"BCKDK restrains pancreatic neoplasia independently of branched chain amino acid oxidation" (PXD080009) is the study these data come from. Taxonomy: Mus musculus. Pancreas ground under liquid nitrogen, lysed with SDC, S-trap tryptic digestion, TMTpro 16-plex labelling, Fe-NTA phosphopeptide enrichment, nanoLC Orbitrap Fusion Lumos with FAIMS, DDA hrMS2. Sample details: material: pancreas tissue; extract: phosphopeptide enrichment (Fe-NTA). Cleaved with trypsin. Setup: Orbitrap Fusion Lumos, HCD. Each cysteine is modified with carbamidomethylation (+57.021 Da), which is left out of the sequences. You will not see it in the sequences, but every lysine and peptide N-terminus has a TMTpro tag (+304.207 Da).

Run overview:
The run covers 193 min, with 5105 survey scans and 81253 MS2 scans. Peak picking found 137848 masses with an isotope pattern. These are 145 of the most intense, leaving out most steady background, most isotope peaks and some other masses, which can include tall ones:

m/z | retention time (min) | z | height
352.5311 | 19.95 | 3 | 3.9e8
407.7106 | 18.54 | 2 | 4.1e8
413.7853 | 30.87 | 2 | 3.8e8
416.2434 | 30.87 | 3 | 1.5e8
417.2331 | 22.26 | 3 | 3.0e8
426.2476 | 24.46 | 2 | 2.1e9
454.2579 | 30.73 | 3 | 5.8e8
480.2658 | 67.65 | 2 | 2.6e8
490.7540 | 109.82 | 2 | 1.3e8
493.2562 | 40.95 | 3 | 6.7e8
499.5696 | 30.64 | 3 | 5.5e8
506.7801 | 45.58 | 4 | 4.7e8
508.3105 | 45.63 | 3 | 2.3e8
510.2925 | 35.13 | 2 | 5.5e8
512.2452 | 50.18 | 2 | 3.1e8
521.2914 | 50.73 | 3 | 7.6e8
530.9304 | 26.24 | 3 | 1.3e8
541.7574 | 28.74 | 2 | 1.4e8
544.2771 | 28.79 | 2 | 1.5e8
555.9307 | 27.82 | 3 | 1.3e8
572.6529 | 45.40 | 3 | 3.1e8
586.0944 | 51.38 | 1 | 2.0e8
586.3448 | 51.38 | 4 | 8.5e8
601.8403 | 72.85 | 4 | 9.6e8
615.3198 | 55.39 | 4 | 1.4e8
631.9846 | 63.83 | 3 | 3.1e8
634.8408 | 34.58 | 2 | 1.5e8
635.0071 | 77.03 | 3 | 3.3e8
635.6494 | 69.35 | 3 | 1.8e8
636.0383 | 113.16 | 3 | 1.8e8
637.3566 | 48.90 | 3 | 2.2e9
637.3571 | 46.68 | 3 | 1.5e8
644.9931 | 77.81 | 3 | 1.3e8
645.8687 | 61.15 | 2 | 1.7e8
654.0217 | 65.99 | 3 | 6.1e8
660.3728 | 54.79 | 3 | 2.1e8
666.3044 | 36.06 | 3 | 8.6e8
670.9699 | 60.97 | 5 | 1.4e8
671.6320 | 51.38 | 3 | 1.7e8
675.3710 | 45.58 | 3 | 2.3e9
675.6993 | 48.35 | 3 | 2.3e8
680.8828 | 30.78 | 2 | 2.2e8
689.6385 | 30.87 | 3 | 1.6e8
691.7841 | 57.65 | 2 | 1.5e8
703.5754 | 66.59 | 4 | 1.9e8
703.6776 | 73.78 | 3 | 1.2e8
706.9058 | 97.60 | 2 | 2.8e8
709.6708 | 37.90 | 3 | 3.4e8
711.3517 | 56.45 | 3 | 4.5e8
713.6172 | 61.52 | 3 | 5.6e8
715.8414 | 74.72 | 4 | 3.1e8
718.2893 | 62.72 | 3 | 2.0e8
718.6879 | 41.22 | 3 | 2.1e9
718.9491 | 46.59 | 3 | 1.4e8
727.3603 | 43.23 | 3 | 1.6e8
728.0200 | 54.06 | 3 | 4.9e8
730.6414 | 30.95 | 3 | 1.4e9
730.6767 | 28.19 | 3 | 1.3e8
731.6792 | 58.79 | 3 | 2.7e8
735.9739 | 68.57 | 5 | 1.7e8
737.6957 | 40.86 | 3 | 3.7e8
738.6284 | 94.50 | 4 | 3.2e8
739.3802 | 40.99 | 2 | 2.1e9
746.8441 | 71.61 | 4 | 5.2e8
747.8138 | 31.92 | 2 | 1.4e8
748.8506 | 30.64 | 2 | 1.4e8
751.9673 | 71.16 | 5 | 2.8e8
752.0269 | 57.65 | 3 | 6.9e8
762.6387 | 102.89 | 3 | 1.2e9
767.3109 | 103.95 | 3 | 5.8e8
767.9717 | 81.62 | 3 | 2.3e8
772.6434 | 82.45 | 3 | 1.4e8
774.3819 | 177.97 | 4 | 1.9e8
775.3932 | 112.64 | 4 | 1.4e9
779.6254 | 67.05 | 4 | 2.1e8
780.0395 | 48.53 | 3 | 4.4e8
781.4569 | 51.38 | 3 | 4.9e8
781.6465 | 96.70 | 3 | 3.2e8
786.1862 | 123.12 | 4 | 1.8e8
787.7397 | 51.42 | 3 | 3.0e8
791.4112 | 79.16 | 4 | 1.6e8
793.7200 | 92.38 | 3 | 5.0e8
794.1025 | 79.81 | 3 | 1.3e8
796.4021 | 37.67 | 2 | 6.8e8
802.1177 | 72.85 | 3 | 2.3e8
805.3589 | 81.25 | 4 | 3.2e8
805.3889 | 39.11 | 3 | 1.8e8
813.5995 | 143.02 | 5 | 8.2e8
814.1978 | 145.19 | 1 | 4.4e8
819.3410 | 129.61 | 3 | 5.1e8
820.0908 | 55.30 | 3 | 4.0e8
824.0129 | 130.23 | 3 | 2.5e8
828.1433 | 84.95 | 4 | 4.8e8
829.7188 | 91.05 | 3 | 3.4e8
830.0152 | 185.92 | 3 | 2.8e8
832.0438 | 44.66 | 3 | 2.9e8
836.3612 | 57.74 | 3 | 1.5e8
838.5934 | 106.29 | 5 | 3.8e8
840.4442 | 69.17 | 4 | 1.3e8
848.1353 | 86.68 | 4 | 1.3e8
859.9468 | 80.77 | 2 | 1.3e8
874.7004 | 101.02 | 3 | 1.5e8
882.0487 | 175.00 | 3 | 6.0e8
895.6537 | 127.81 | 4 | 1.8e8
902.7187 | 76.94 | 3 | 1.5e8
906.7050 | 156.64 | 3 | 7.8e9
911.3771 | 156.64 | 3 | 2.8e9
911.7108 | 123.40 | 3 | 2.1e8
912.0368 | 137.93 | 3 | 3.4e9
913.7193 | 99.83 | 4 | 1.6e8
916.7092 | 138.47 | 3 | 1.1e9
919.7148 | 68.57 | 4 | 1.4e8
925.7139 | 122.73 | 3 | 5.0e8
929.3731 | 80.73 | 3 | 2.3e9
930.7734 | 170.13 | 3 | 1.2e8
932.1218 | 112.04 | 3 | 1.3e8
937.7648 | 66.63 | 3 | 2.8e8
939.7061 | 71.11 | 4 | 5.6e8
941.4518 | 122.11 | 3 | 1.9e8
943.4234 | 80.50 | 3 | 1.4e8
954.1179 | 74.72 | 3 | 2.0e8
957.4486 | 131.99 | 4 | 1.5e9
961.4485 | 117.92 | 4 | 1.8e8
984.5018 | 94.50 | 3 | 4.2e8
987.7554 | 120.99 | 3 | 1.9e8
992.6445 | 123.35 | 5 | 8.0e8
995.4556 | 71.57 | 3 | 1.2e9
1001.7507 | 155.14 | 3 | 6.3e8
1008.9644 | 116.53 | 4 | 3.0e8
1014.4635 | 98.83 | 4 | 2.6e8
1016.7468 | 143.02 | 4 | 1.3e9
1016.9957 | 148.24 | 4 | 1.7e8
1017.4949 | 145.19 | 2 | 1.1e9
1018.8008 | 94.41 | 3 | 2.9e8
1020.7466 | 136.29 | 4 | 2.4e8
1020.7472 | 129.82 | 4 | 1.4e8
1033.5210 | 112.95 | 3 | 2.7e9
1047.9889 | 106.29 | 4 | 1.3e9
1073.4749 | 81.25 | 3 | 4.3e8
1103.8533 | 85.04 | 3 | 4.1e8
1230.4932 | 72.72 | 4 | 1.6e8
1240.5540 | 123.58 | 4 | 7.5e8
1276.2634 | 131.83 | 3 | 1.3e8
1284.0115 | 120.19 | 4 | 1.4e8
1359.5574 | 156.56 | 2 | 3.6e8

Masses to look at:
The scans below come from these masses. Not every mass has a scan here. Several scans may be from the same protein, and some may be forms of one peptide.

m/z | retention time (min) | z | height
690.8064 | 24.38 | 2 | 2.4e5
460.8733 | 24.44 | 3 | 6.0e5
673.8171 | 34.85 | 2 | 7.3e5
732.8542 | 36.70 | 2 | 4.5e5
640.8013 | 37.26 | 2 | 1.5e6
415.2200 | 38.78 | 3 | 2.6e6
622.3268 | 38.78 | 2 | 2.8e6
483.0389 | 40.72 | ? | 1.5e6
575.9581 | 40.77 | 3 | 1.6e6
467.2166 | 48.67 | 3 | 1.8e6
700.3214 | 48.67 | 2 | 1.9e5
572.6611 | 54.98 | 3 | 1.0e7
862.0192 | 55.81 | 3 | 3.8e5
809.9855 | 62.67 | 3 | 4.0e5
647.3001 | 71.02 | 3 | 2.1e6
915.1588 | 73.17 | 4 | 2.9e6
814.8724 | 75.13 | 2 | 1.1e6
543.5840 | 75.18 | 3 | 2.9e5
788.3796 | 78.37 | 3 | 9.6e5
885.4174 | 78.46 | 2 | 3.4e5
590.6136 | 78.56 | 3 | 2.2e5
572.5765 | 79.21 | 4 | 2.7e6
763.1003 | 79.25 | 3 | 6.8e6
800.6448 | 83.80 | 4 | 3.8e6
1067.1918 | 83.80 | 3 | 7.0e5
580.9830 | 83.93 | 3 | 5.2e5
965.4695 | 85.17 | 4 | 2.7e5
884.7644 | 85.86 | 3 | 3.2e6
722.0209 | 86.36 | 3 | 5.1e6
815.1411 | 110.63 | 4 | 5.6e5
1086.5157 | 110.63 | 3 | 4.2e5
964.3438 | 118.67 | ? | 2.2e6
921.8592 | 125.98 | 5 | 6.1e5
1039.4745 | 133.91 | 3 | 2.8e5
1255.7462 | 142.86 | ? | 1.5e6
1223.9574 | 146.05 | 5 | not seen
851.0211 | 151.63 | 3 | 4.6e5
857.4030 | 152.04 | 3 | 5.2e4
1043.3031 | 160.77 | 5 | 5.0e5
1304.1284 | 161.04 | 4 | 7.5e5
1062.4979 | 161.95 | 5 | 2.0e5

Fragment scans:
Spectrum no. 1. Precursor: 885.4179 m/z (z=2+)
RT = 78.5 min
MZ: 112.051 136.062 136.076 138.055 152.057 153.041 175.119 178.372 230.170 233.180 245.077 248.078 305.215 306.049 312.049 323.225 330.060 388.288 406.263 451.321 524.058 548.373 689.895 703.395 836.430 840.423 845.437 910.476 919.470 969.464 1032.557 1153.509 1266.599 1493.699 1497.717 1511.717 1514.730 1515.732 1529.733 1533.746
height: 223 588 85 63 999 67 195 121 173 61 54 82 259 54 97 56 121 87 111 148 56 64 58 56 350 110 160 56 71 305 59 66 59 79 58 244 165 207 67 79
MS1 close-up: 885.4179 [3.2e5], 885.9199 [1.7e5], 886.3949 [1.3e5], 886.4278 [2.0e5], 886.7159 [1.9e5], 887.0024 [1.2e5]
First choice: TLS[Phospho]DESIYSSQR - very strong, 99%
Interpreted peaks: 136.076: immonium Y, 175.119: y1, 305.215: whole tag, 406.263: b1, 703.395: b4-H3PO4, 836.430: precursor-H3PO4^2+, 840.423: y7, 919.470: b6-H3PO4, 969.464: y8, 1032.557: b7-H3PO4, 1153.509: y10-H3PO4, 1266.599: y11-H3PO4, 1497.717: b11-H3PO4

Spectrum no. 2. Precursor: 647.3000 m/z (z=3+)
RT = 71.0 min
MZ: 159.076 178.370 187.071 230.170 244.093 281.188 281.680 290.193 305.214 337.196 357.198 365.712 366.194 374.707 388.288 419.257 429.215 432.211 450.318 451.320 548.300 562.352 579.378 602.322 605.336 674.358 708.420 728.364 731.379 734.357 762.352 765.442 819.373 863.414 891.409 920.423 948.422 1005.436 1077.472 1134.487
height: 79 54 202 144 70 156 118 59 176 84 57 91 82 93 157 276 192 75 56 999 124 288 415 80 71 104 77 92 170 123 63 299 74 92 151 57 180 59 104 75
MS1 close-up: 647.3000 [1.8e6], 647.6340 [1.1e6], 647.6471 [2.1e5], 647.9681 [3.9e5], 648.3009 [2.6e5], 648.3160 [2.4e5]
First choice: NWS[Phospho]GCGEGEQK - very strong, 99%
Interpreted peaks: 159.076: int(GE-CO), 187.071: int(GE), 244.093: int(GEG), 281.680: y2-NH3^2+, 290.193: y2^2+, 305.214: whole tag, 419.257: b1, 451.320: y1, 562.352: y2-NH3, 579.378: y2, 605.336: b2, 674.358: b3-H3PO4, 708.420: y3, 731.379: b4-H3PO4, 765.442: y4, 891.409: b5-H3PO4, 1077.472: b7-H3PO4, 1134.487: b8-H3PO4

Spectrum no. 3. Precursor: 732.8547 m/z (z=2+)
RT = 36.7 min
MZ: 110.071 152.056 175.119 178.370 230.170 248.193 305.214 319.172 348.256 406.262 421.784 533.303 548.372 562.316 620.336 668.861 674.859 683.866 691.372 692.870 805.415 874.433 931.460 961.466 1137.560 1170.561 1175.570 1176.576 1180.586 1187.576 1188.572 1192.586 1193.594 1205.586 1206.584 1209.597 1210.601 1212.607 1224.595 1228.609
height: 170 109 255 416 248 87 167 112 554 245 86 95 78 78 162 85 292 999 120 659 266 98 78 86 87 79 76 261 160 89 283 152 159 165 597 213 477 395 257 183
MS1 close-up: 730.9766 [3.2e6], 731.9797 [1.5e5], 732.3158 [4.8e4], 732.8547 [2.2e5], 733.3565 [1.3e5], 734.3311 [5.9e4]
First choice: TSS[Phospho]NASTISGR - strong, 85% or TS[Phospho]SNASTISGR - very weak, 15%
These differ only in where the modification sits.
Interpreted peaks (best match): 175.119: y1, 305.214: whole tag, 319.172: y3, 406.262: b1, 533.303: y5, 562.316: b3-H3PO4, 620.336: y6, 683.866: precursor-H3PO4^2+, 691.372: y7, 805.415: y8, 874.433: y9-H3PO4, 961.466: y10-H3PO4

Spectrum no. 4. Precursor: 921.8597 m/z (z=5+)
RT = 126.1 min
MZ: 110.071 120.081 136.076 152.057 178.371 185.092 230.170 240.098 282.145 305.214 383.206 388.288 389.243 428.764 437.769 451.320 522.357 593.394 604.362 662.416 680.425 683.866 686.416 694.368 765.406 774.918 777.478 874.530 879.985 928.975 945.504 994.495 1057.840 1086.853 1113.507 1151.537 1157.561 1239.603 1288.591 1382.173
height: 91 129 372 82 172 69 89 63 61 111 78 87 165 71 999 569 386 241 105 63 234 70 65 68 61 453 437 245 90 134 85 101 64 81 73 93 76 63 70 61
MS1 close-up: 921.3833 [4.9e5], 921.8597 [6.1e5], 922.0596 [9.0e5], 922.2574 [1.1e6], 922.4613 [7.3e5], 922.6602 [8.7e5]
First choice: TSSNASTISGRLS[Phospho]PIMTEQDDLGDGDVHSLVYPPSAAK - moderate, 80% or TSSNAS[Phospho]TISGRLSPIMTEQDDLGDGDVHSLVYPPSAAK - very weak, 5% or anything else - very weak, 15%
These differ only in where the modification sits.
Interpreted peaks (best match): 110.071: immonium H, 136.076: immonium Y, 185.092: int(PS), 282.145: int(PPS), 305.214: whole tag, 389.243: y5^2+, 428.764: y6-H2O^2+, 437.769: y6^2+, 451.320: y1, 522.357: y2, 593.394: y3, 662.416: y4-H2O, 680.425: y4, 683.866: b11^2+, 694.368: b4, 765.406: b5, 774.918: b13-H3PO4^2+, 777.478: y5, 874.530: y6, 879.985: b15-H3PO4^2+, 928.975: b15^2+, 945.504: b16-H3PO4^2+, 994.495: b16^2+, 1239.603: b21-H3PO4^2+, 1288.591: b21^2+, 1382.173: b24-H3PO4^2+

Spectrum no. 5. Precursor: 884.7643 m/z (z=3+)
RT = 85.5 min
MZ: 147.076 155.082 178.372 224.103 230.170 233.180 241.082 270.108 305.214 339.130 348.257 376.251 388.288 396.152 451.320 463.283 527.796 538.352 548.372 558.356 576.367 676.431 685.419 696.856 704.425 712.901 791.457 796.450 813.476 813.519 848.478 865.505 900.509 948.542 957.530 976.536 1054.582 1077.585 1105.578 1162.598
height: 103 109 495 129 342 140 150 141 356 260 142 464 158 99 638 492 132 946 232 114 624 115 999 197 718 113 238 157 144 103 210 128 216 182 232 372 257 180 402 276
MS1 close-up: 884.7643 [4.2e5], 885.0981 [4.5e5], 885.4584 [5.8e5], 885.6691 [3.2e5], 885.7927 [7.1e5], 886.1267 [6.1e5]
First choice: ASLQSGQEGPGDS[Phospho]PGSQFSK - very strong, 99%
Interpreted peaks: 155.082: int(GP), 270.108: int(PGD), 305.214: whole tag, 348.257: a1, 376.251: b1, 451.320: y1, 463.283: b2, 527.796: y7^2+, 538.352: y2, 548.372: a3, 558.356: b3-H2O, 576.367: b3, 676.431: a4, 685.419: y3, 696.856: y11-H3PO4^2+, 704.425: b4, 791.457: b5, 796.450: y4-NH3, 813.476: y4, 848.478: b6, 900.509: y5, 948.542: a7, 957.530: y6, 976.536: b7, 1054.582: y7, 1077.585: a8, 1105.578: b8, 1162.598: b9

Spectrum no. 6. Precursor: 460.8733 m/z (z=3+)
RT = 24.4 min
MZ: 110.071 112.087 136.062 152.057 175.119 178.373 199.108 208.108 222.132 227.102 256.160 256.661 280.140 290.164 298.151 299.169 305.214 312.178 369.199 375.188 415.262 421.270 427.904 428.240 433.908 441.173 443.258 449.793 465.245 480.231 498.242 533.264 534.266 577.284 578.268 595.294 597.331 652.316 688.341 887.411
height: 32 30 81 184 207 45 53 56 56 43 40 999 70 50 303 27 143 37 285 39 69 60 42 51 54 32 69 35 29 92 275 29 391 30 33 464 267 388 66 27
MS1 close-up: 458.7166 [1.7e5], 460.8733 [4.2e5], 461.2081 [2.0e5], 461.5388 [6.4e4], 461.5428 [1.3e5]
First choice: CS[Phospho]PGPEGHR - very strong, 99%
Interpreted peaks: 110.071: immonium H, 112.087: immonium R-NH3, 175.119: y1, 199.108: int(PE-CO), 227.102: int(PE), 298.151: y5^2+, 305.214: whole tag, 312.178: y2, 369.199: y3, 375.188: y7^2+, 465.245: b1, 480.231: y4-H2O, 498.242: y4, 534.266: b2-H3PO4, 577.284: y5-H2O, 578.268: y5-NH3, 595.294: y5, 652.316: y6, 688.341: b4-H3PO4

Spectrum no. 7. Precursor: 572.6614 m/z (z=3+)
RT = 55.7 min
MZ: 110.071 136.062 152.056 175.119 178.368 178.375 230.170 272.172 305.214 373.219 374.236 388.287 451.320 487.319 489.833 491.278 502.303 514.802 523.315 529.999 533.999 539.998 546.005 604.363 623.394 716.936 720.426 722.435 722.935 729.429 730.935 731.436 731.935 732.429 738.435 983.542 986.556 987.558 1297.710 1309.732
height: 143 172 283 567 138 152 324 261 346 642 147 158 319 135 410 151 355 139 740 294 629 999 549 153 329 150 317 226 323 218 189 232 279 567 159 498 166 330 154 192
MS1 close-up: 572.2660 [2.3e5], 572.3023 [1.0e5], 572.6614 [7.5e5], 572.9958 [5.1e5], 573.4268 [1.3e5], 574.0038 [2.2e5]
First choice: LKQPST[Phospho]PTR - moderate, 65% or LKQPS[Phospho]TPTR - very weak, 25%
These differ only in where the modification sits.
Interpreted peaks (best match): 175.119: y1, 305.214: whole tag, 373.219: y3, 489.833: b3^2+, 539.998: precursor-H3PO4^3+, 623.394: b6-H3PO4^2+, 722.435: b8-H3PO4^2+, 722.935: b8-H3PO4^2+ M+1

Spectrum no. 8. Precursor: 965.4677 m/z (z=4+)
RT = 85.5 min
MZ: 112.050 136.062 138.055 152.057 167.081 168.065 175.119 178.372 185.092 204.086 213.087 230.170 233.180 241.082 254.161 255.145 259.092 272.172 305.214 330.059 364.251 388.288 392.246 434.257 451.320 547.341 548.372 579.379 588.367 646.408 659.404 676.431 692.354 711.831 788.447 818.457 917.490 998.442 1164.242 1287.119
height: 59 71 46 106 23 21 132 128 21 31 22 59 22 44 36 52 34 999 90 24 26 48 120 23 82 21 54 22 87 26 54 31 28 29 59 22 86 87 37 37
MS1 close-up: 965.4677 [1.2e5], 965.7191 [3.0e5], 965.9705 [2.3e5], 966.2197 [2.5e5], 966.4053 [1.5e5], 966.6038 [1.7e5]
First choice: SPVAEEPGGSGSNSSETKLS[Phospho]PREEEELDPR - very weak, 25% or SPVAEEPGGS[Phospho]GSNSSETKLSPREEEELDPR - very weak, 10% or SPVAEEPGGSGS[Phospho]NSSETKLSPREEEELDPR - very weak, 5% or SPVAEEPGGSGSNS[Phospho]SETKLSPREEEELDPR - very weak, 5% or anything else - weak, 55%
These differ only in where the modification sits.
Interpreted peaks (best match): 175.119: y1, 185.092: int(DP-CO), 213.087: int(DP), 241.082: int(EE-H2O), 254.161: y2-H2O, 255.145: y2-NH3, 259.092: int(EE), 272.172: y2, 305.214: whole tag, 364.251: a1, 392.246: b1, 588.367: b3, 659.404: b4, 788.447: b5, 917.490: b6, 998.442: y8-H2O, 1287.119: b20-NH3^2+

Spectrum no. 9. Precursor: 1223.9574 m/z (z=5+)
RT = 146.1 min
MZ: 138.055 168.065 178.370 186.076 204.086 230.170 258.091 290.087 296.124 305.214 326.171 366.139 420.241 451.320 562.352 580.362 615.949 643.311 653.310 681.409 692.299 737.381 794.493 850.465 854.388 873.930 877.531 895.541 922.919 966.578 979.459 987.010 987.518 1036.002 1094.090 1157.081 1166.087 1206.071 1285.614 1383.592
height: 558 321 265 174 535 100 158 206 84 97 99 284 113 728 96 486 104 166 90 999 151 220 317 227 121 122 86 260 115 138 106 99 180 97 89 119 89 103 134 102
First choice: no reliable match

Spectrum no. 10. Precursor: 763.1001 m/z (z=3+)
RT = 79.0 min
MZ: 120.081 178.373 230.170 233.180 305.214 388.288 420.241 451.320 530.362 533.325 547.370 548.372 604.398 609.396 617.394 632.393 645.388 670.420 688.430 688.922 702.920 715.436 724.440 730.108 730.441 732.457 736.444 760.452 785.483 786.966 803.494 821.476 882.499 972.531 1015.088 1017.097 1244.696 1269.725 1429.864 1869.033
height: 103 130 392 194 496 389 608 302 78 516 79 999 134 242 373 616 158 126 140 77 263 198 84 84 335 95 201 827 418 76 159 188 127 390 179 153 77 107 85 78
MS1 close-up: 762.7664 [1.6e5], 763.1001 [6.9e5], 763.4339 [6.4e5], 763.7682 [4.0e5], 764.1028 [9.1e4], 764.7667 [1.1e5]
First choice: DLVQPDKPAS[Phospho]PK - very strong, 99%
Interpreted peaks: 305.214: whole tag, 420.241: b1, 451.320: y1, 530.362: y2-H2O, 533.325: b2, 548.372: y2, 604.398: a3, 609.396: y6-H3PO4^2+, 617.394: y3-H3PO4, 632.393: b3, 645.388: int(PDK), 688.430: y4-H3PO4, 702.920: b7^2+, 715.436: y8-H3PO4^2+, 730.441: precursor-H3PO4^3+, 732.457: a4, 760.452: b4, 785.483: y5-H3PO4, 786.966: b9^2+, 821.476: b10-H3PO4^2+, 972.531: b6, 1429.864: y8-H3PO4

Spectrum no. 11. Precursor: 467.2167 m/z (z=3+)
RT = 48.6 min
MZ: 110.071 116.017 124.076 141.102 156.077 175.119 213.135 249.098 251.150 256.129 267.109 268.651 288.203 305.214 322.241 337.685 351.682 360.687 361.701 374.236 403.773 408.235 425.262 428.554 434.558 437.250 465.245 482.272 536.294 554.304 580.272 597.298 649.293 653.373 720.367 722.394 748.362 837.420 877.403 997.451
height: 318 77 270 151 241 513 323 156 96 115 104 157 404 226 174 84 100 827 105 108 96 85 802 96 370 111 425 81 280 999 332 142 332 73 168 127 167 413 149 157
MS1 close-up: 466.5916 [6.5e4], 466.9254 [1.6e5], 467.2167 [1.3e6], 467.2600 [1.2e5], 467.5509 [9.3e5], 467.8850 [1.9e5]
First choice: CDS[Phospho]VEHLR - very strong, 99%
Interpreted peaks: 110.071: immonium H, 175.119: y1, 213.135: y3^2+, 249.098: int(EH-H2O), 251.150: int(HL), 267.109: int(EH), 268.651: y4-H2O^2+, 288.203: y2, 305.214: whole tag, 361.701: y6-H3PO4^2+, 408.235: y3-NH3, 425.262: y3, 434.558: precursor-H3PO4^3+, 437.250: a1, 465.245: b1, 536.294: y4-H2O, 554.304: y4, 580.272: b2, 649.293: b3-H3PO4, 653.373: y5, 722.394: y6-H3PO4, 748.362: b4-H3PO4, 837.420: y7-H3PO4, 877.403: b5-H3PO4

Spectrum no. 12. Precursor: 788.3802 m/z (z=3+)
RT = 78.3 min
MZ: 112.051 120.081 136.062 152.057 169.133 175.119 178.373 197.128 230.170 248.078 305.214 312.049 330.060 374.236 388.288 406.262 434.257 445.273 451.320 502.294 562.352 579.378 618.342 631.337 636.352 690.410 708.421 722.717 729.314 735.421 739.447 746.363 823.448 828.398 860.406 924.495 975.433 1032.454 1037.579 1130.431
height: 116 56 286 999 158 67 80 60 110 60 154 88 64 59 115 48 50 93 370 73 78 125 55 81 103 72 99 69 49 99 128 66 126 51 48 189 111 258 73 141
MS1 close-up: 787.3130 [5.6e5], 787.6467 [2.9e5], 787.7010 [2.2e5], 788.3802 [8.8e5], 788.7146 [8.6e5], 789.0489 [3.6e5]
First choice: S[Phospho]AGEDNDGPVLTDEQK - very strong, 99%
Interpreted peaks: 169.133: int(PV-CO), 197.128: int(PV), 305.214: whole tag, 445.273: b2-H3PO4, 451.320: y1, 502.294: b3-H3PO4, 562.352: y2-NH3, 579.378: y2, 631.337: b4-H3PO4, 690.410: y3-H2O, 708.421: y3, 729.314: b4, 746.363: b5-H3PO4, 823.448: y4, 860.406: b6-H3PO4, 924.495: y5, 975.433: b7-H3PO4, 1032.454: b8-H3PO4, 1037.579: y6, 1130.431: b8

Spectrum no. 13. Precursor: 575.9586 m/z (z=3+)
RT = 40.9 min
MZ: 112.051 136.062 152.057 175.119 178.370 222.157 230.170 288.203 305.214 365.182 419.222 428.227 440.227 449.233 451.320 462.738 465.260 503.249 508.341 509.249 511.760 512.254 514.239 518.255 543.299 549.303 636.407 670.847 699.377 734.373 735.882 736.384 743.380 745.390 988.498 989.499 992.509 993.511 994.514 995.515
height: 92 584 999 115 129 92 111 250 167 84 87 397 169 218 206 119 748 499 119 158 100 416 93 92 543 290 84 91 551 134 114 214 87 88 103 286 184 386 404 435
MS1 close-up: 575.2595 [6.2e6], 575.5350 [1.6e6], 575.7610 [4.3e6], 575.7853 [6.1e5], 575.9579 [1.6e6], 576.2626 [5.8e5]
First choice: AAGGRET[Phospho]PQGELR - strong, 90%
Interpreted peaks: 175.119: y1, 288.203: y2, 305.214: whole tag, 465.260: b7-H3PO4^2+, 514.239: b7^2+, 543.299: precursor-H3PO4^3+, 670.847: b11-H3PO4^2+, 699.377: y6

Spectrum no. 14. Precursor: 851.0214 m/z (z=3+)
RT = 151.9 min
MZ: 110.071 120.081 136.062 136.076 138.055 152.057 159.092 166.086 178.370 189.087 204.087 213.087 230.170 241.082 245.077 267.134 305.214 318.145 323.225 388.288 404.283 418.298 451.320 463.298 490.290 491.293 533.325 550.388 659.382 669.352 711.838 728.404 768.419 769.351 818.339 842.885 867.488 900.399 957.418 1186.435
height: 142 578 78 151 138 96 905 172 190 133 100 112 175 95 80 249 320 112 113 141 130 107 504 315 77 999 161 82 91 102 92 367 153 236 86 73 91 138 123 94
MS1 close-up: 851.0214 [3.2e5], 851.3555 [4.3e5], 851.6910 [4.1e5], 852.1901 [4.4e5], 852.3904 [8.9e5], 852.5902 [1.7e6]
First choice: WPAS[Phospho]PGSHSNDDFDNWSTF - strong, 95%
Interpreted peaks: 110.071: immonium H, 120.081: immonium F, 159.092: immonium W, 166.086: y1, 189.087: int(ST), 267.134: y2, 305.214: whole tag, 463.298: a1, 491.293: b1, 659.382: b3, 711.838: b11-H3PO4^2+, 728.404: b4-H3PO4, 769.351: b12-H3PO4^2+, 818.339: b12^2+, 842.885: b13-H3PO4^2+, 900.399: b14-H3PO4^2+, 957.418: b15-H3PO4^2+

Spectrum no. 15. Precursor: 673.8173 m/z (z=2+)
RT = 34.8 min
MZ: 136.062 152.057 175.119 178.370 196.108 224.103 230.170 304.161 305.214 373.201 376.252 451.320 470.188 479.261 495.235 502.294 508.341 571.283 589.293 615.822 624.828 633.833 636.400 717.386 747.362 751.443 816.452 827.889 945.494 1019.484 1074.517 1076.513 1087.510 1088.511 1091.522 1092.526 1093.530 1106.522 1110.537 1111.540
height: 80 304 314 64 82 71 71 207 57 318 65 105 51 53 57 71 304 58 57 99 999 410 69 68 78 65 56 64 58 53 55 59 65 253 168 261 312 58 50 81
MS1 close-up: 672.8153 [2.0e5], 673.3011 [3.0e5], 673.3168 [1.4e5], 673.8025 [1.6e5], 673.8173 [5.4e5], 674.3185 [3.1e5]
First choice: AGS[Phospho]ASGVEER - very strong, 98%
Interpreted peaks: 175.119: y1, 304.161: y2, 305.214: whole tag, 376.252: b1, 502.294: b3-H3PO4, 571.283: y5-H2O, 589.293: y5, 624.828: precursor-H3PO4^2+, 717.386: b6-H3PO4, 747.362: y7, 816.452: b7-H3PO4, 945.494: b8-H3PO4

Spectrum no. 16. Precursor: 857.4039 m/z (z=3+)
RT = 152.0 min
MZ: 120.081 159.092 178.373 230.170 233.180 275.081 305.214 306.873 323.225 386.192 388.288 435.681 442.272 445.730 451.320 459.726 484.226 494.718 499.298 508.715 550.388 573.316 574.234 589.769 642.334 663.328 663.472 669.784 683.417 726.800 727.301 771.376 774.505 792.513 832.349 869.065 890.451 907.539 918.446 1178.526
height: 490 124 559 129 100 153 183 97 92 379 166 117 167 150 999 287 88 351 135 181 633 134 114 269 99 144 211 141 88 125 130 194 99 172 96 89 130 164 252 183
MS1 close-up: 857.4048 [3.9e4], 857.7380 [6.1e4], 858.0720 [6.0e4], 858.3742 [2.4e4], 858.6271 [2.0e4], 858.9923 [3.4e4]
First choice: HMS[Phospho]EFMECNLDELVK - very strong, 99%
Interpreted peaks: 120.081: immonium F, 275.081: int(CN), 305.214: whole tag, 386.192: b4-H3PO4^2+, 442.272: b1, 451.320: y1, 459.726: b5-H3PO4^2+, 508.715: b5^2+, 550.388: y2, 573.316: b2, 574.234: b6^2+, 589.769: b7-H3PO4^2+, 642.334: b3-H3PO4, 663.472: y3, 669.784: b8-H3PO4^2+, 726.800: b9-H3PO4^2+, 727.301: b9-H3PO4^2+ M+1, 771.376: b4-H3PO4, 774.505: y4-H2O, 792.513: y4, 907.539: y5, 918.446: b5-H3PO4, 1178.526: b7-H3PO4

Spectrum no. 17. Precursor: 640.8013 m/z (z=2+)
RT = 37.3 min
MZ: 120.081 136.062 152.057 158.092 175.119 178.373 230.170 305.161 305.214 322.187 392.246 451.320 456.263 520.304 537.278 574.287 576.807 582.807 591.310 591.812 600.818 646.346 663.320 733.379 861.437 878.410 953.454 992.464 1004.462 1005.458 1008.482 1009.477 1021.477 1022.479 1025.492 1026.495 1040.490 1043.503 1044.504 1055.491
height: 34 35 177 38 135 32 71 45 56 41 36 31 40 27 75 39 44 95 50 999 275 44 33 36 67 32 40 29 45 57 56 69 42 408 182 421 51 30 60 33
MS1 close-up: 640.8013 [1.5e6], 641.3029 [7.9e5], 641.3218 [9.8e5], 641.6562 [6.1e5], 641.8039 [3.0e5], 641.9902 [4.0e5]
First choice: SQGS[Phospho]SQFR - very strong, 98%
Interpreted peaks: 120.081: immonium F, 158.092: y1-NH3, 175.119: y1, 305.161: y2-NH3, 305.214: whole tag, 322.187: y2, 392.246: b1, 520.304: b2, 537.278: y4, 591.812: precursor-H3PO4^2+, 646.346: b4-H3PO4, 663.320: y6-H3PO4, 733.379: b5-H3PO4, 861.437: b6-H3PO4

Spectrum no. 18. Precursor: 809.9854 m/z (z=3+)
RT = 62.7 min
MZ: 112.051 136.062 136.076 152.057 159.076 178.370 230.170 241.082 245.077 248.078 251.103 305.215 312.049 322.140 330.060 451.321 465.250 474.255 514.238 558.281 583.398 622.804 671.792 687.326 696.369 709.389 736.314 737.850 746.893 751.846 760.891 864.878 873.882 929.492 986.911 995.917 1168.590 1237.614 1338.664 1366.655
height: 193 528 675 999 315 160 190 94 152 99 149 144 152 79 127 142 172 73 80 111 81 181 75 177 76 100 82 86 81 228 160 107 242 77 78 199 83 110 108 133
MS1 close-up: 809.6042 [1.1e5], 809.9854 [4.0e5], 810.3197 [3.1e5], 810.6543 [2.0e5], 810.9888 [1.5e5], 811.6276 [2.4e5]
First choice: RFS[Phospho]HDGEEEEEDEDYGT - strong, 90%
Interpreted peaks: 136.076: immonium Y, 159.076: y2-H2O, 305.215: whole tag, 322.140: y3-H2O, 465.250: b5-H3PO4^2+, 514.238: b5^2+, 558.281: b7-H3PO4^2+, 622.804: b8-H3PO4^2+, 671.792: b8^2+, 687.326: b9-H3PO4^2+, 736.314: b9^2+, 751.846: b10-H3PO4^2+, 873.882: b12-H3PO4^2+, 929.492: b5-H3PO4, 995.917: b14-H3PO4^2+

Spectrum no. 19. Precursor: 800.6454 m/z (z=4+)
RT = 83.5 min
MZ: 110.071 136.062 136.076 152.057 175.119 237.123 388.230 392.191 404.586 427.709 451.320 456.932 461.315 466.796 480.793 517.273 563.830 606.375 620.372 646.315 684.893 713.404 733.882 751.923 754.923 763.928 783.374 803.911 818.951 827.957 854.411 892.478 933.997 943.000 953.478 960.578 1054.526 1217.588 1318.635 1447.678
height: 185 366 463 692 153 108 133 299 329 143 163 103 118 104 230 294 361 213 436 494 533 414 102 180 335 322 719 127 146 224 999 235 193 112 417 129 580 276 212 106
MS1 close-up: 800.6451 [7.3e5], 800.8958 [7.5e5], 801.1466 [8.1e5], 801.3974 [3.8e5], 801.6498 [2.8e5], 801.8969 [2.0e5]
First choice: RPLTTSPS[Phospho]LEGTQETYTVAHEENVR - very strong, 98%
Interpreted peaks: 110.071: immonium H, 136.076: immonium Y, 175.119: y1, 388.230: y3, 392.191: y6^2+, 427.709: y7^2+, 461.315: b1, 480.793: b6^2+, 517.273: y4, 563.830: b8-H3PO4^2+, 620.372: b9-H3PO4^2+, 646.315: y5, 684.893: b10-H3PO4^2+, 713.404: b11-H3PO4^2+, 733.882: b10^2+, 763.928: b12-H3PO4^2+, 783.374: y6, 803.911: b12-H2O^2+, 827.957: b13-H3PO4^2+, 854.411: y7, 892.478: b14-H3PO4^2+, 943.000: b15-H3PO4^2+, 953.478: y8, 960.578: b6, 1054.526: y9, 1217.588: y10, 1318.635: y11, 1447.678: y12

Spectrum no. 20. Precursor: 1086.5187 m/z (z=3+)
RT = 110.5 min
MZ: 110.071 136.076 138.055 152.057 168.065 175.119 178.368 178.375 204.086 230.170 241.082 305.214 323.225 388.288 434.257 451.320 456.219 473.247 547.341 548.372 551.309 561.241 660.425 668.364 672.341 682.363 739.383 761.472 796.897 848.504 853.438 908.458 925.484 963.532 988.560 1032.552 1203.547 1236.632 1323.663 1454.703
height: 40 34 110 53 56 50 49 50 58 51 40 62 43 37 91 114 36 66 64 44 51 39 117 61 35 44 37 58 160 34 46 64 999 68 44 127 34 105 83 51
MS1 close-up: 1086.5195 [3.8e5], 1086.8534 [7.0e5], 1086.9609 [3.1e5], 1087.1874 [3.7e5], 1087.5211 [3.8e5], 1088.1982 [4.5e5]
First choice: ELLTSDS[Phospho]PPHNDIMSPVDPGVAQPNSR - very strong, 99%
Interpreted peaks: 110.071: immonium H, 175.119: y1, 305.214: whole tag, 434.257: b1, 456.219: y4-NH3, 473.247: y4, 547.341: b2, 561.241: int(PPHND), 660.425: b3, 672.341: y6, 682.363: b10-H3PO4^2+, 739.383: b11-H3PO4^2+, 761.472: b4, 796.897: b12-H3PO4^2+, 848.504: b5, 853.438: b13-H3PO4^2+, 908.458: y9-NH3, 925.484: y9, 963.532: b6, 1032.552: b7-H3PO4, 1236.632: y12, 1323.663: y13, 1454.703: y14

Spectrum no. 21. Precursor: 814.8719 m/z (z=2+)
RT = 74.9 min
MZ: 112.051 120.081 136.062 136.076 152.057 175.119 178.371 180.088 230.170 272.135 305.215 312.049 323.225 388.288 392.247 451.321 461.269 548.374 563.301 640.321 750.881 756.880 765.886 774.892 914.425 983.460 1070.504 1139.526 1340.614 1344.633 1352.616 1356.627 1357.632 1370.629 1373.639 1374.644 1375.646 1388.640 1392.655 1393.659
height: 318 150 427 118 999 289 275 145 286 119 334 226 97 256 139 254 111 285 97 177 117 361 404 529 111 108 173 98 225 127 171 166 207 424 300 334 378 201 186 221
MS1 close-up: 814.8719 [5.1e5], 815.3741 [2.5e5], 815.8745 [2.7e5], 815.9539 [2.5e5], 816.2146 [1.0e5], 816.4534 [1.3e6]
First choice: SS[Phospho]SSQQGFFNR - strong, 95%
Interpreted peaks: 120.081: immonium F, 175.119: y1, 272.135: y2-NH3, 305.215: whole tag, 392.247: b1, 461.269: b2-H3PO4, 640.321: y5, 765.886: precursor-H3PO4^2+, 1070.504: y9, 1139.526: y10-H3PO4

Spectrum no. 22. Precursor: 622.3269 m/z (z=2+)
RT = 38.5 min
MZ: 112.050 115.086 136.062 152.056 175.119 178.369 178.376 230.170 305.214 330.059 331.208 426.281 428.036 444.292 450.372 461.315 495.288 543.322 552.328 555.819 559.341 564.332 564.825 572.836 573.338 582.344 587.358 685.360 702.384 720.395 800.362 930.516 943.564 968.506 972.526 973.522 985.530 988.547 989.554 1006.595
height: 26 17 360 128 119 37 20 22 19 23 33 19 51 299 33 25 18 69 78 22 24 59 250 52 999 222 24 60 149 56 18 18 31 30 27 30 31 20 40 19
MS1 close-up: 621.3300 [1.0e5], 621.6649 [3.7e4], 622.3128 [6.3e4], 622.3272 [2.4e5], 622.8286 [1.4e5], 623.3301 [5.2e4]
First choice: RGS[Phospho]DIGVR - very strong, 99%
Interpreted peaks: 175.119: y1, 305.214: whole tag, 331.208: y3, 426.281: y4-H2O, 444.292: y4, 461.315: b1, 573.338: precursor-H3PO4^2+, 587.358: b3-H3PO4, 685.360: y7-H3PO4, 702.384: b4-H3PO4, 800.362: b4

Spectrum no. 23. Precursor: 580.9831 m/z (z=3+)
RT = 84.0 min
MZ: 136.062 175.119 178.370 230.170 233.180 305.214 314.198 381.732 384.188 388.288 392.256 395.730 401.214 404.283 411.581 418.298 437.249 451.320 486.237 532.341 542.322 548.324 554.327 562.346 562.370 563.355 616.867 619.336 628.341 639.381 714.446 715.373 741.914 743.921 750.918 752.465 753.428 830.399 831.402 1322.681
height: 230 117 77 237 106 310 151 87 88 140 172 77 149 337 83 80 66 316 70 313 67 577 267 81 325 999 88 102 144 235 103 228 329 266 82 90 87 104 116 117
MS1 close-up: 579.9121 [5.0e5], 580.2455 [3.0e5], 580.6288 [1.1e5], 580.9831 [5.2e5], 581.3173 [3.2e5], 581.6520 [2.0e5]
First choice: RPS[Phospho]YTLGMK - strong, 90%
Interpreted peaks: 305.214: whole tag, 314.198: b3-H3PO4^2+, 395.730: b4-H3PO4^2+, 451.320: y1, 486.237: b5-H2O^2+, 548.324: precursor-H3PO4^3+, 639.381: y3, 752.465: y4

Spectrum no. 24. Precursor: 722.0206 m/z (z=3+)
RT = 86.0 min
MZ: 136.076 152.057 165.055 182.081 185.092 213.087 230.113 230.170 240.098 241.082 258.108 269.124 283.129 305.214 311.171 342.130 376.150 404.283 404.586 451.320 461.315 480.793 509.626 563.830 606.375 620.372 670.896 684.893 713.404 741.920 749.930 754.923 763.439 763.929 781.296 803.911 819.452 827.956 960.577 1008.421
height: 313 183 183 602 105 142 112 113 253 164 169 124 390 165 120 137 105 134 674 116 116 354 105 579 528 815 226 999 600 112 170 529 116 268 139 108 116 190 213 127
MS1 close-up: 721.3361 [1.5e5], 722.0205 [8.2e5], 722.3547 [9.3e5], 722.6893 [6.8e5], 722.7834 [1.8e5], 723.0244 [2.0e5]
Relative to scan 19, the neutral mass is about 1035.51 Da lighter. Recurring here: scan 19's b1, b6 and b6^2+. Shifted by that mass: that scan's y10 to 182.081 (y1 here), y11 to 283.129 (y2 here).
First choice: RPLTTSPS[Phospho]LEGTQETY - strong, 90%
Interpreted peaks: 136.076: immonium Y, 182.081: y1, 185.092: int(SP), 230.113: int(TQ), 240.098: int(QE-H2O), 258.108: int(QE), 283.129: y2, 305.214: whole tag, 461.315: b1, 480.793: b6^2+, 563.830: b8-H3PO4^2+, 620.372: b9-H3PO4^2+, 684.893: b10-H3PO4^2+, 713.404: b11-H3PO4^2+, 763.929: b12-H3PO4^2+, 803.911: b12-H2O^2+, 827.956: b13-H3PO4^2+, 960.577: b6

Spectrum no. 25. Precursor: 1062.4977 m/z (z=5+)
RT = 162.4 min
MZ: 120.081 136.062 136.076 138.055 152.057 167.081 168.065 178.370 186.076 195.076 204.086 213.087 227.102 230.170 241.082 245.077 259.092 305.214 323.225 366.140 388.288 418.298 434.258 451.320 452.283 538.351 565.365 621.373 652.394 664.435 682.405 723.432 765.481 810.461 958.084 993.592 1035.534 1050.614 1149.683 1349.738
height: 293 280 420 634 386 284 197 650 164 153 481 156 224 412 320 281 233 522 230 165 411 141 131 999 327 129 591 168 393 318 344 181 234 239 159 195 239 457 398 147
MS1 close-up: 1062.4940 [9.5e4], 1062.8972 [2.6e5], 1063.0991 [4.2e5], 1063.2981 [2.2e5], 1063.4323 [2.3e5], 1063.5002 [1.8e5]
First choice: FIVTLDGVPS[Phospho]PPGYM[Oxidation]S[Phospho]DQEEEMCFEGMKPVNQTSASNK - weak, 40% or FIVTLDGVPS[Phospho]PPGY[Phospho]MSDQEEEMCFEGM[Oxidation]KPVNQTSASNK - very weak, 15% or FIVTLDGVPS[Phospho]PPGY[Phospho]MSDQEEEM[Oxidation]CFEGMKPVNQTSASNK - very weak, 10% or FIVTLDGVPS[Phospho]PPGY[Phospho]M[Oxidation]SDQEEEMCFEGMKPVNQTSASNK - very weak, 10% or anything else - very weak, 25%
These differ only in where the modification sits.
Interpreted peaks (best match): 120.081: immonium F, 136.076: immonium Y, 241.082: int(EE-H2O), 259.092: int(EE), 305.214: whole tag, 451.320: y1, 452.283: b1, 565.365: b2, 621.373: int(GMK), 652.394: y3, 664.435: b3, 723.432: y4, 765.481: b4, 810.461: y5, 993.592: b6, 1050.614: b7, 1149.683: b8, 1349.738: y10

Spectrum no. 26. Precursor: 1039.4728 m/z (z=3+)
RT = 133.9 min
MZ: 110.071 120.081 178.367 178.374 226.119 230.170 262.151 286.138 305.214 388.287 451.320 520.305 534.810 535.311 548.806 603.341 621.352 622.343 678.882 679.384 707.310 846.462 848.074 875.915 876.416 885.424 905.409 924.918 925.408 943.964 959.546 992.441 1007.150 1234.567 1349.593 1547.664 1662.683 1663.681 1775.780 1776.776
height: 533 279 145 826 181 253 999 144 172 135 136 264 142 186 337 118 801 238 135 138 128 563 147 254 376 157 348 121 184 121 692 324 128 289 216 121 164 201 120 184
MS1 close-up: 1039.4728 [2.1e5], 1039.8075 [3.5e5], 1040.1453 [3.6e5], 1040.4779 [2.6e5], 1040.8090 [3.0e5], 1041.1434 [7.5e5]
First choice: SQTPQLHFLDT[Phospho]DDEISPTSWGDSR - very strong, 99%
Interpreted peaks: 110.071: immonium H, 120.081: immonium F, 226.119: int(PQ), 262.151: y2, 286.138: int(SPT), 305.214: whole tag, 520.305: b2, 548.806: b7^2+, 603.341: b3-H2O, 621.352: b3, 622.343: b8^2+, 678.882: b9^2+, 679.384: b9^2+ M+1, 707.310: y6, 846.462: b5, 905.409: y8, 959.546: b6, 992.441: y9, 1234.567: y11, 1349.593: y12, 1547.664: y14-H3PO4, 1662.683: y15-H3PO4, 1663.681: y15-H3PO4 M+1, 1775.780: y16-H3PO4, 1776.776: y16-H3PO4 M+1

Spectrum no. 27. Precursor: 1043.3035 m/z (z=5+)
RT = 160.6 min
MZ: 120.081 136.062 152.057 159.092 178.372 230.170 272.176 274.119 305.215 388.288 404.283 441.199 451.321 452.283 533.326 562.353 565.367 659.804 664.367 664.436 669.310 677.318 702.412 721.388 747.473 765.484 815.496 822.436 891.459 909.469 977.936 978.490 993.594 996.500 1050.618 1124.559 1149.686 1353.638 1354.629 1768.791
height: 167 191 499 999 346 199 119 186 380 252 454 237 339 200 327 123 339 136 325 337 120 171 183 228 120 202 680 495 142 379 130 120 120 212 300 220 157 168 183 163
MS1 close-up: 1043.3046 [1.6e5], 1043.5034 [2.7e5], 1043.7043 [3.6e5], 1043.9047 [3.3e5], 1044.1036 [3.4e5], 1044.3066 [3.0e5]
First choice: FIVTLDGVPSPPGYMSDQEEEMCFEGMKPVNQTSAS[Phospho]NK - very weak, 20% or FIVTLDGVPSPPGYMSDQEEEMCFEGMKPVNQTS[Phospho]ASNK - very weak, 20% or FIVTLDGVPS[Phospho]PPGYMSDQEEEMCFEGMKPVNQTSASNK - very weak, 10% or FIVTLDGVPSPPGYMSDQEEEMCFEGMKPVNQT[Phospho]SASNK - very weak, 5% or anything else - weak, 45%
These differ only in where the modification sits.
Interpreted peaks (best match): 120.081: immonium F, 305.215: whole tag, 451.321: y1, 452.283: b1, 565.367: b2, 664.436: b3, 747.473: b4-H2O, 765.484: b4, 993.594: b6, 1050.618: b7, 1149.686: b8

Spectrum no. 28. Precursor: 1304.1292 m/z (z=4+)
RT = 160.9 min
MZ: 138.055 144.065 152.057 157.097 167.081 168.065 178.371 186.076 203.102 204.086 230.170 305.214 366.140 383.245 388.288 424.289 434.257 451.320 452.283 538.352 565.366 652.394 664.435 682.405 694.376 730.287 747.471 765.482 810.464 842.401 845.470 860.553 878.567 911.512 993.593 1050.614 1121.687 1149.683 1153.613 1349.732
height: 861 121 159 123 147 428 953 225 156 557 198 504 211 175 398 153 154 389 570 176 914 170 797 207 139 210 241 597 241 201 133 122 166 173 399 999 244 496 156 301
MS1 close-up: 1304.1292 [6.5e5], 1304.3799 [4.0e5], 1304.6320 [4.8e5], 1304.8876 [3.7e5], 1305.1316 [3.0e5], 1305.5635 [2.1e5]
First choice: FIVTLDGVPS[Phospho]PPGYMSDQEEEMCFEGMKPVNQTSASNK via the M+1 peak - moderate, 75% or FIVTLDGVPSPPGYMS[Phospho]DQEEEMCFEGMKPVNQTSASNK via the M+1 peak - very weak, 15% or anything else - very weak, 10%
These differ only in where the modification sits.
Interpreted peaks (best match): 157.097: int(GV), 305.214: whole tag, 424.289: a1, 451.320: y1, 452.283: b1, 565.366: b2, 652.394: y3, 664.435: b3, 747.471: b4-H2O, 765.482: b4, 810.464: y5, 860.553: b5-H2O, 878.567: b5, 911.512: y6, 993.593: b6, 1050.614: b7, 1121.687: a8, 1149.683: b8, 1153.613: y8, 1349.732: y10

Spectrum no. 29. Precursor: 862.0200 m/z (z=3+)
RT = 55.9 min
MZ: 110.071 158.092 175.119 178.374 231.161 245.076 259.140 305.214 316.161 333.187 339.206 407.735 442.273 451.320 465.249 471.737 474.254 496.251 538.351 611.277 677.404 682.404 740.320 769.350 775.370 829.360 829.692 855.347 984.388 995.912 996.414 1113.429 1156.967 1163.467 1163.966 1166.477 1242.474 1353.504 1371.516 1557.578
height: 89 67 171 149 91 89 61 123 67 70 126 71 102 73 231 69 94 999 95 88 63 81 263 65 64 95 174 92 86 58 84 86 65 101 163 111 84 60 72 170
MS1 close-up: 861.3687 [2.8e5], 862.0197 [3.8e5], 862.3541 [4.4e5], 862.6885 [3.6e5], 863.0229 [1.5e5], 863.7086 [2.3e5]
First choice: RFS[Phospho]HDGEEEEEDEDYGTR - very strong, 99%
Interpreted peaks: 110.071: immonium H, 158.092: y1-NH3, 175.119: y1, 231.161: b1^2+, 245.076: int(ED), 259.140: y2-NH3, 305.214: whole tag, 316.161: y3-NH3, 333.187: y3, 339.206: b3-H3PO4^2+, 407.735: b4-H3PO4^2+, 465.249: b5-H3PO4^2+, 496.251: y4, 611.277: y5, 677.404: b3-H3PO4, 740.320: y6, 829.360: precursor-H3PO4^3+, 829.692: precursor-H3PO4^3+ M+1, 855.347: y7, 984.388: y8, 995.912: b14-H3PO4^2+, 996.414: b14-H3PO4^2+ M+1, 1113.429: y9, 1242.474: y10, 1353.504: y11-H2O, 1371.516: y11, 1557.578: y13

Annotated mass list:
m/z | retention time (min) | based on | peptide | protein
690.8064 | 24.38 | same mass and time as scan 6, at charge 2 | CS[Phospho]PGPEGHR | Bicral
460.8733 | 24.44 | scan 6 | CS[Phospho]PGPEGHR | Bicral
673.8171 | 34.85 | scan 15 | AGS[Phospho]ASGVEER | Arl6ip4
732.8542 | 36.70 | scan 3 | TSS[Phospho]NASTISGR (site uncertain) | Foxo1
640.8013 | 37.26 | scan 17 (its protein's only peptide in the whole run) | SQGS[Phospho]SQFR | Ppp2r5a (rests on one peptide)
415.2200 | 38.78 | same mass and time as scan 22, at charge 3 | RGS[Phospho]DIGVR | Sh3bp5l
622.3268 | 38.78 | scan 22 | RGS[Phospho]DIGVR | Sh3bp5l
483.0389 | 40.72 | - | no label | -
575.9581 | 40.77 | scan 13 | AAGGRET[Phospho]PQGELR | Sh3bp5l
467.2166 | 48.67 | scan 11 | CDS[Phospho]VEHLR | Sh3bp5l
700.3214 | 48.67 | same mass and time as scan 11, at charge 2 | CDS[Phospho]VEHLR | Sh3bp5l
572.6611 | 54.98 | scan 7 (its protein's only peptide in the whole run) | LKQPST[Phospho]PTR (site uncertain) | Map2k2 (rests on one peptide)
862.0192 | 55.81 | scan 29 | RFS[Phospho]HDGEEEEEDEDYGTR | Zc3h14
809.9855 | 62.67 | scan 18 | RFS[Phospho]HDGEEEEEDEDYGT | Zc3h14
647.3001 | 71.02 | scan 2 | NWS[Phospho]GCGEGEQK | Smg6
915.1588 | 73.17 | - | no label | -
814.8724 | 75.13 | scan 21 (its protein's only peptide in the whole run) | SS[Phospho]SSQQGFFNR | Fam241b (rests on one peptide)
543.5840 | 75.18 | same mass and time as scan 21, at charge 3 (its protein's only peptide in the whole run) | SS[Phospho]SSQQGFFNR | Fam241b (rests on one peptide)
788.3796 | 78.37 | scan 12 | S[Phospho]AGEDNDGPVLTDEQK | Arl6ip4
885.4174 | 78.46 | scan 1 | TLS[Phospho]DESIYSSQR | Sipa1l1
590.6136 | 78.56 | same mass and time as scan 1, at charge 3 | TLS[Phospho]DESIYSSQR | Sipa1l1
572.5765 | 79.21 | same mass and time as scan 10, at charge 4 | DLVQPDKPAS[Phospho]PK | Zc3h14
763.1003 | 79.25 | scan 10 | DLVQPDKPAS[Phospho]PK | Zc3h14
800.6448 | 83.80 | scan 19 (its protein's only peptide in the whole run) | RPLTTSPS[Phospho]LEGTQETYTVAHEENVR | Mcrip2 (rests on one peptide)
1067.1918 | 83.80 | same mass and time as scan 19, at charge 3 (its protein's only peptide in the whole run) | RPLTTSPS[Phospho]LEGTQETYTVAHEENVR | Mcrip2 (rests on one peptide)
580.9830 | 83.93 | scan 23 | RPS[Phospho]YTLGMK | Sipa1l1
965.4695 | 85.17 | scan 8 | SPVAEEPGGSGSNSSETKLS[Phospho]PREEEELDPR (only a guess) | Sh3bp5l, if the peptide is right
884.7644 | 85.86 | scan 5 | ASLQSGQEGPGDS[Phospho]PGSQFSK | Foxo1
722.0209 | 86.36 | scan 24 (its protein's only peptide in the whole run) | RPLTTSPS[Phospho]LEGTQETY | Mcrip2 (rests on one peptide)
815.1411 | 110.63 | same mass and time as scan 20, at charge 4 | ELLTSDS[Phospho]PPHNDIMSPVDPGVAQPNSR | Foxo1
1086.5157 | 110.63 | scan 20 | ELLTSDS[Phospho]PPHNDIMSPVDPGVAQPNSR | Foxo1
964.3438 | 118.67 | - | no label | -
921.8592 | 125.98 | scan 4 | TSSNASTISGRLS[Phospho]PIMTEQDDLGDGDVHSLVYPPSAAK (site uncertain) | Foxo1
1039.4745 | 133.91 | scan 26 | SQTPQLHFLDT[Phospho]DDEISPTSWGDSR | Smg6
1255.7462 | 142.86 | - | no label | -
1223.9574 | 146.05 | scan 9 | no label | -
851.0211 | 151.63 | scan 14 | WPAS[Phospho]PGSHSNDDFDNWSTF | Foxo1
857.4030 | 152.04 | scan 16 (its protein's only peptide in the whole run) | HMS[Phospho]EFMECNLDELVK | Psma1 (rests on one peptide)
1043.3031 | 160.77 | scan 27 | FIVTLDGVPSPPGYMSDQEEEMCFEGMKPVNQTSAS[Phospho]NK (only a guess) | Zc3h14, if the peptide is right
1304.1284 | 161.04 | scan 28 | FIVTLDGVPS[Phospho]PPGYMSDQEEEMCFEGMKPVNQTSASNK via the M+1 peak (site uncertain) | Zc3h14
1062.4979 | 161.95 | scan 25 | FIVTLDGVPS[Phospho]PPGYM[Oxidation]S[Phospho]DQEEEMCFEGMKPVNQTSASNK (only a guess) | Zc3h14, if the peptide is right

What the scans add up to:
- Scans 1 and 23: 2 peptides of Signal-induced proliferation-associated 1-like protein 1 (Sipa1l1, Q8C0T5). These scans cover residues 1562-1573 and 1609-1617 of its 1782 residues.
- Scans 2 and 26: 2 peptides of Telomerase-binding protein EST1A (Smg6, P61406). These scans cover residues 329-339 and 468-491 of its 1418 residues.
- Scans 3, 4, 5, 14 and 20: 5 peptides of Forkhead box protein O1 (Foxo1, Q9R1E0). These scans cover residues 272-310, 314-351 and 461-487 of its 652 residues.
- Scans 10, 18, 28 and 29: 4 peptides of Zinc finger CCCH domain-containing protein 14 (Zc3h14, Q8BJ05). These scans cover residues 307-324 and 506-555 of its 735 residues. Scans 25 and 27 may belong here too.
- Scans 11, 13 and 22: 3 peptides of SH3 domain-binding protein 5-like (Sh3bp5l, Q99LH9). These scans cover residues 7-19, 347-354 and 375-382 of its 392 residues. Scan 8 may belong here too.
- Scans 12 and 15: 2 peptides of ADP-ribosylation factor-like protein 6-interacting protein 4 (Arl6ip4, Q9JM93). These scans cover residues 48-57 and 140-155 of its 229 residues.
- Scans 19 and 24: 2 peptides of MAPK regulated corepressor interacting protein 2 (Mcrip2, Q9CQB2). These scans cover residues 75-99 of its 160 residues.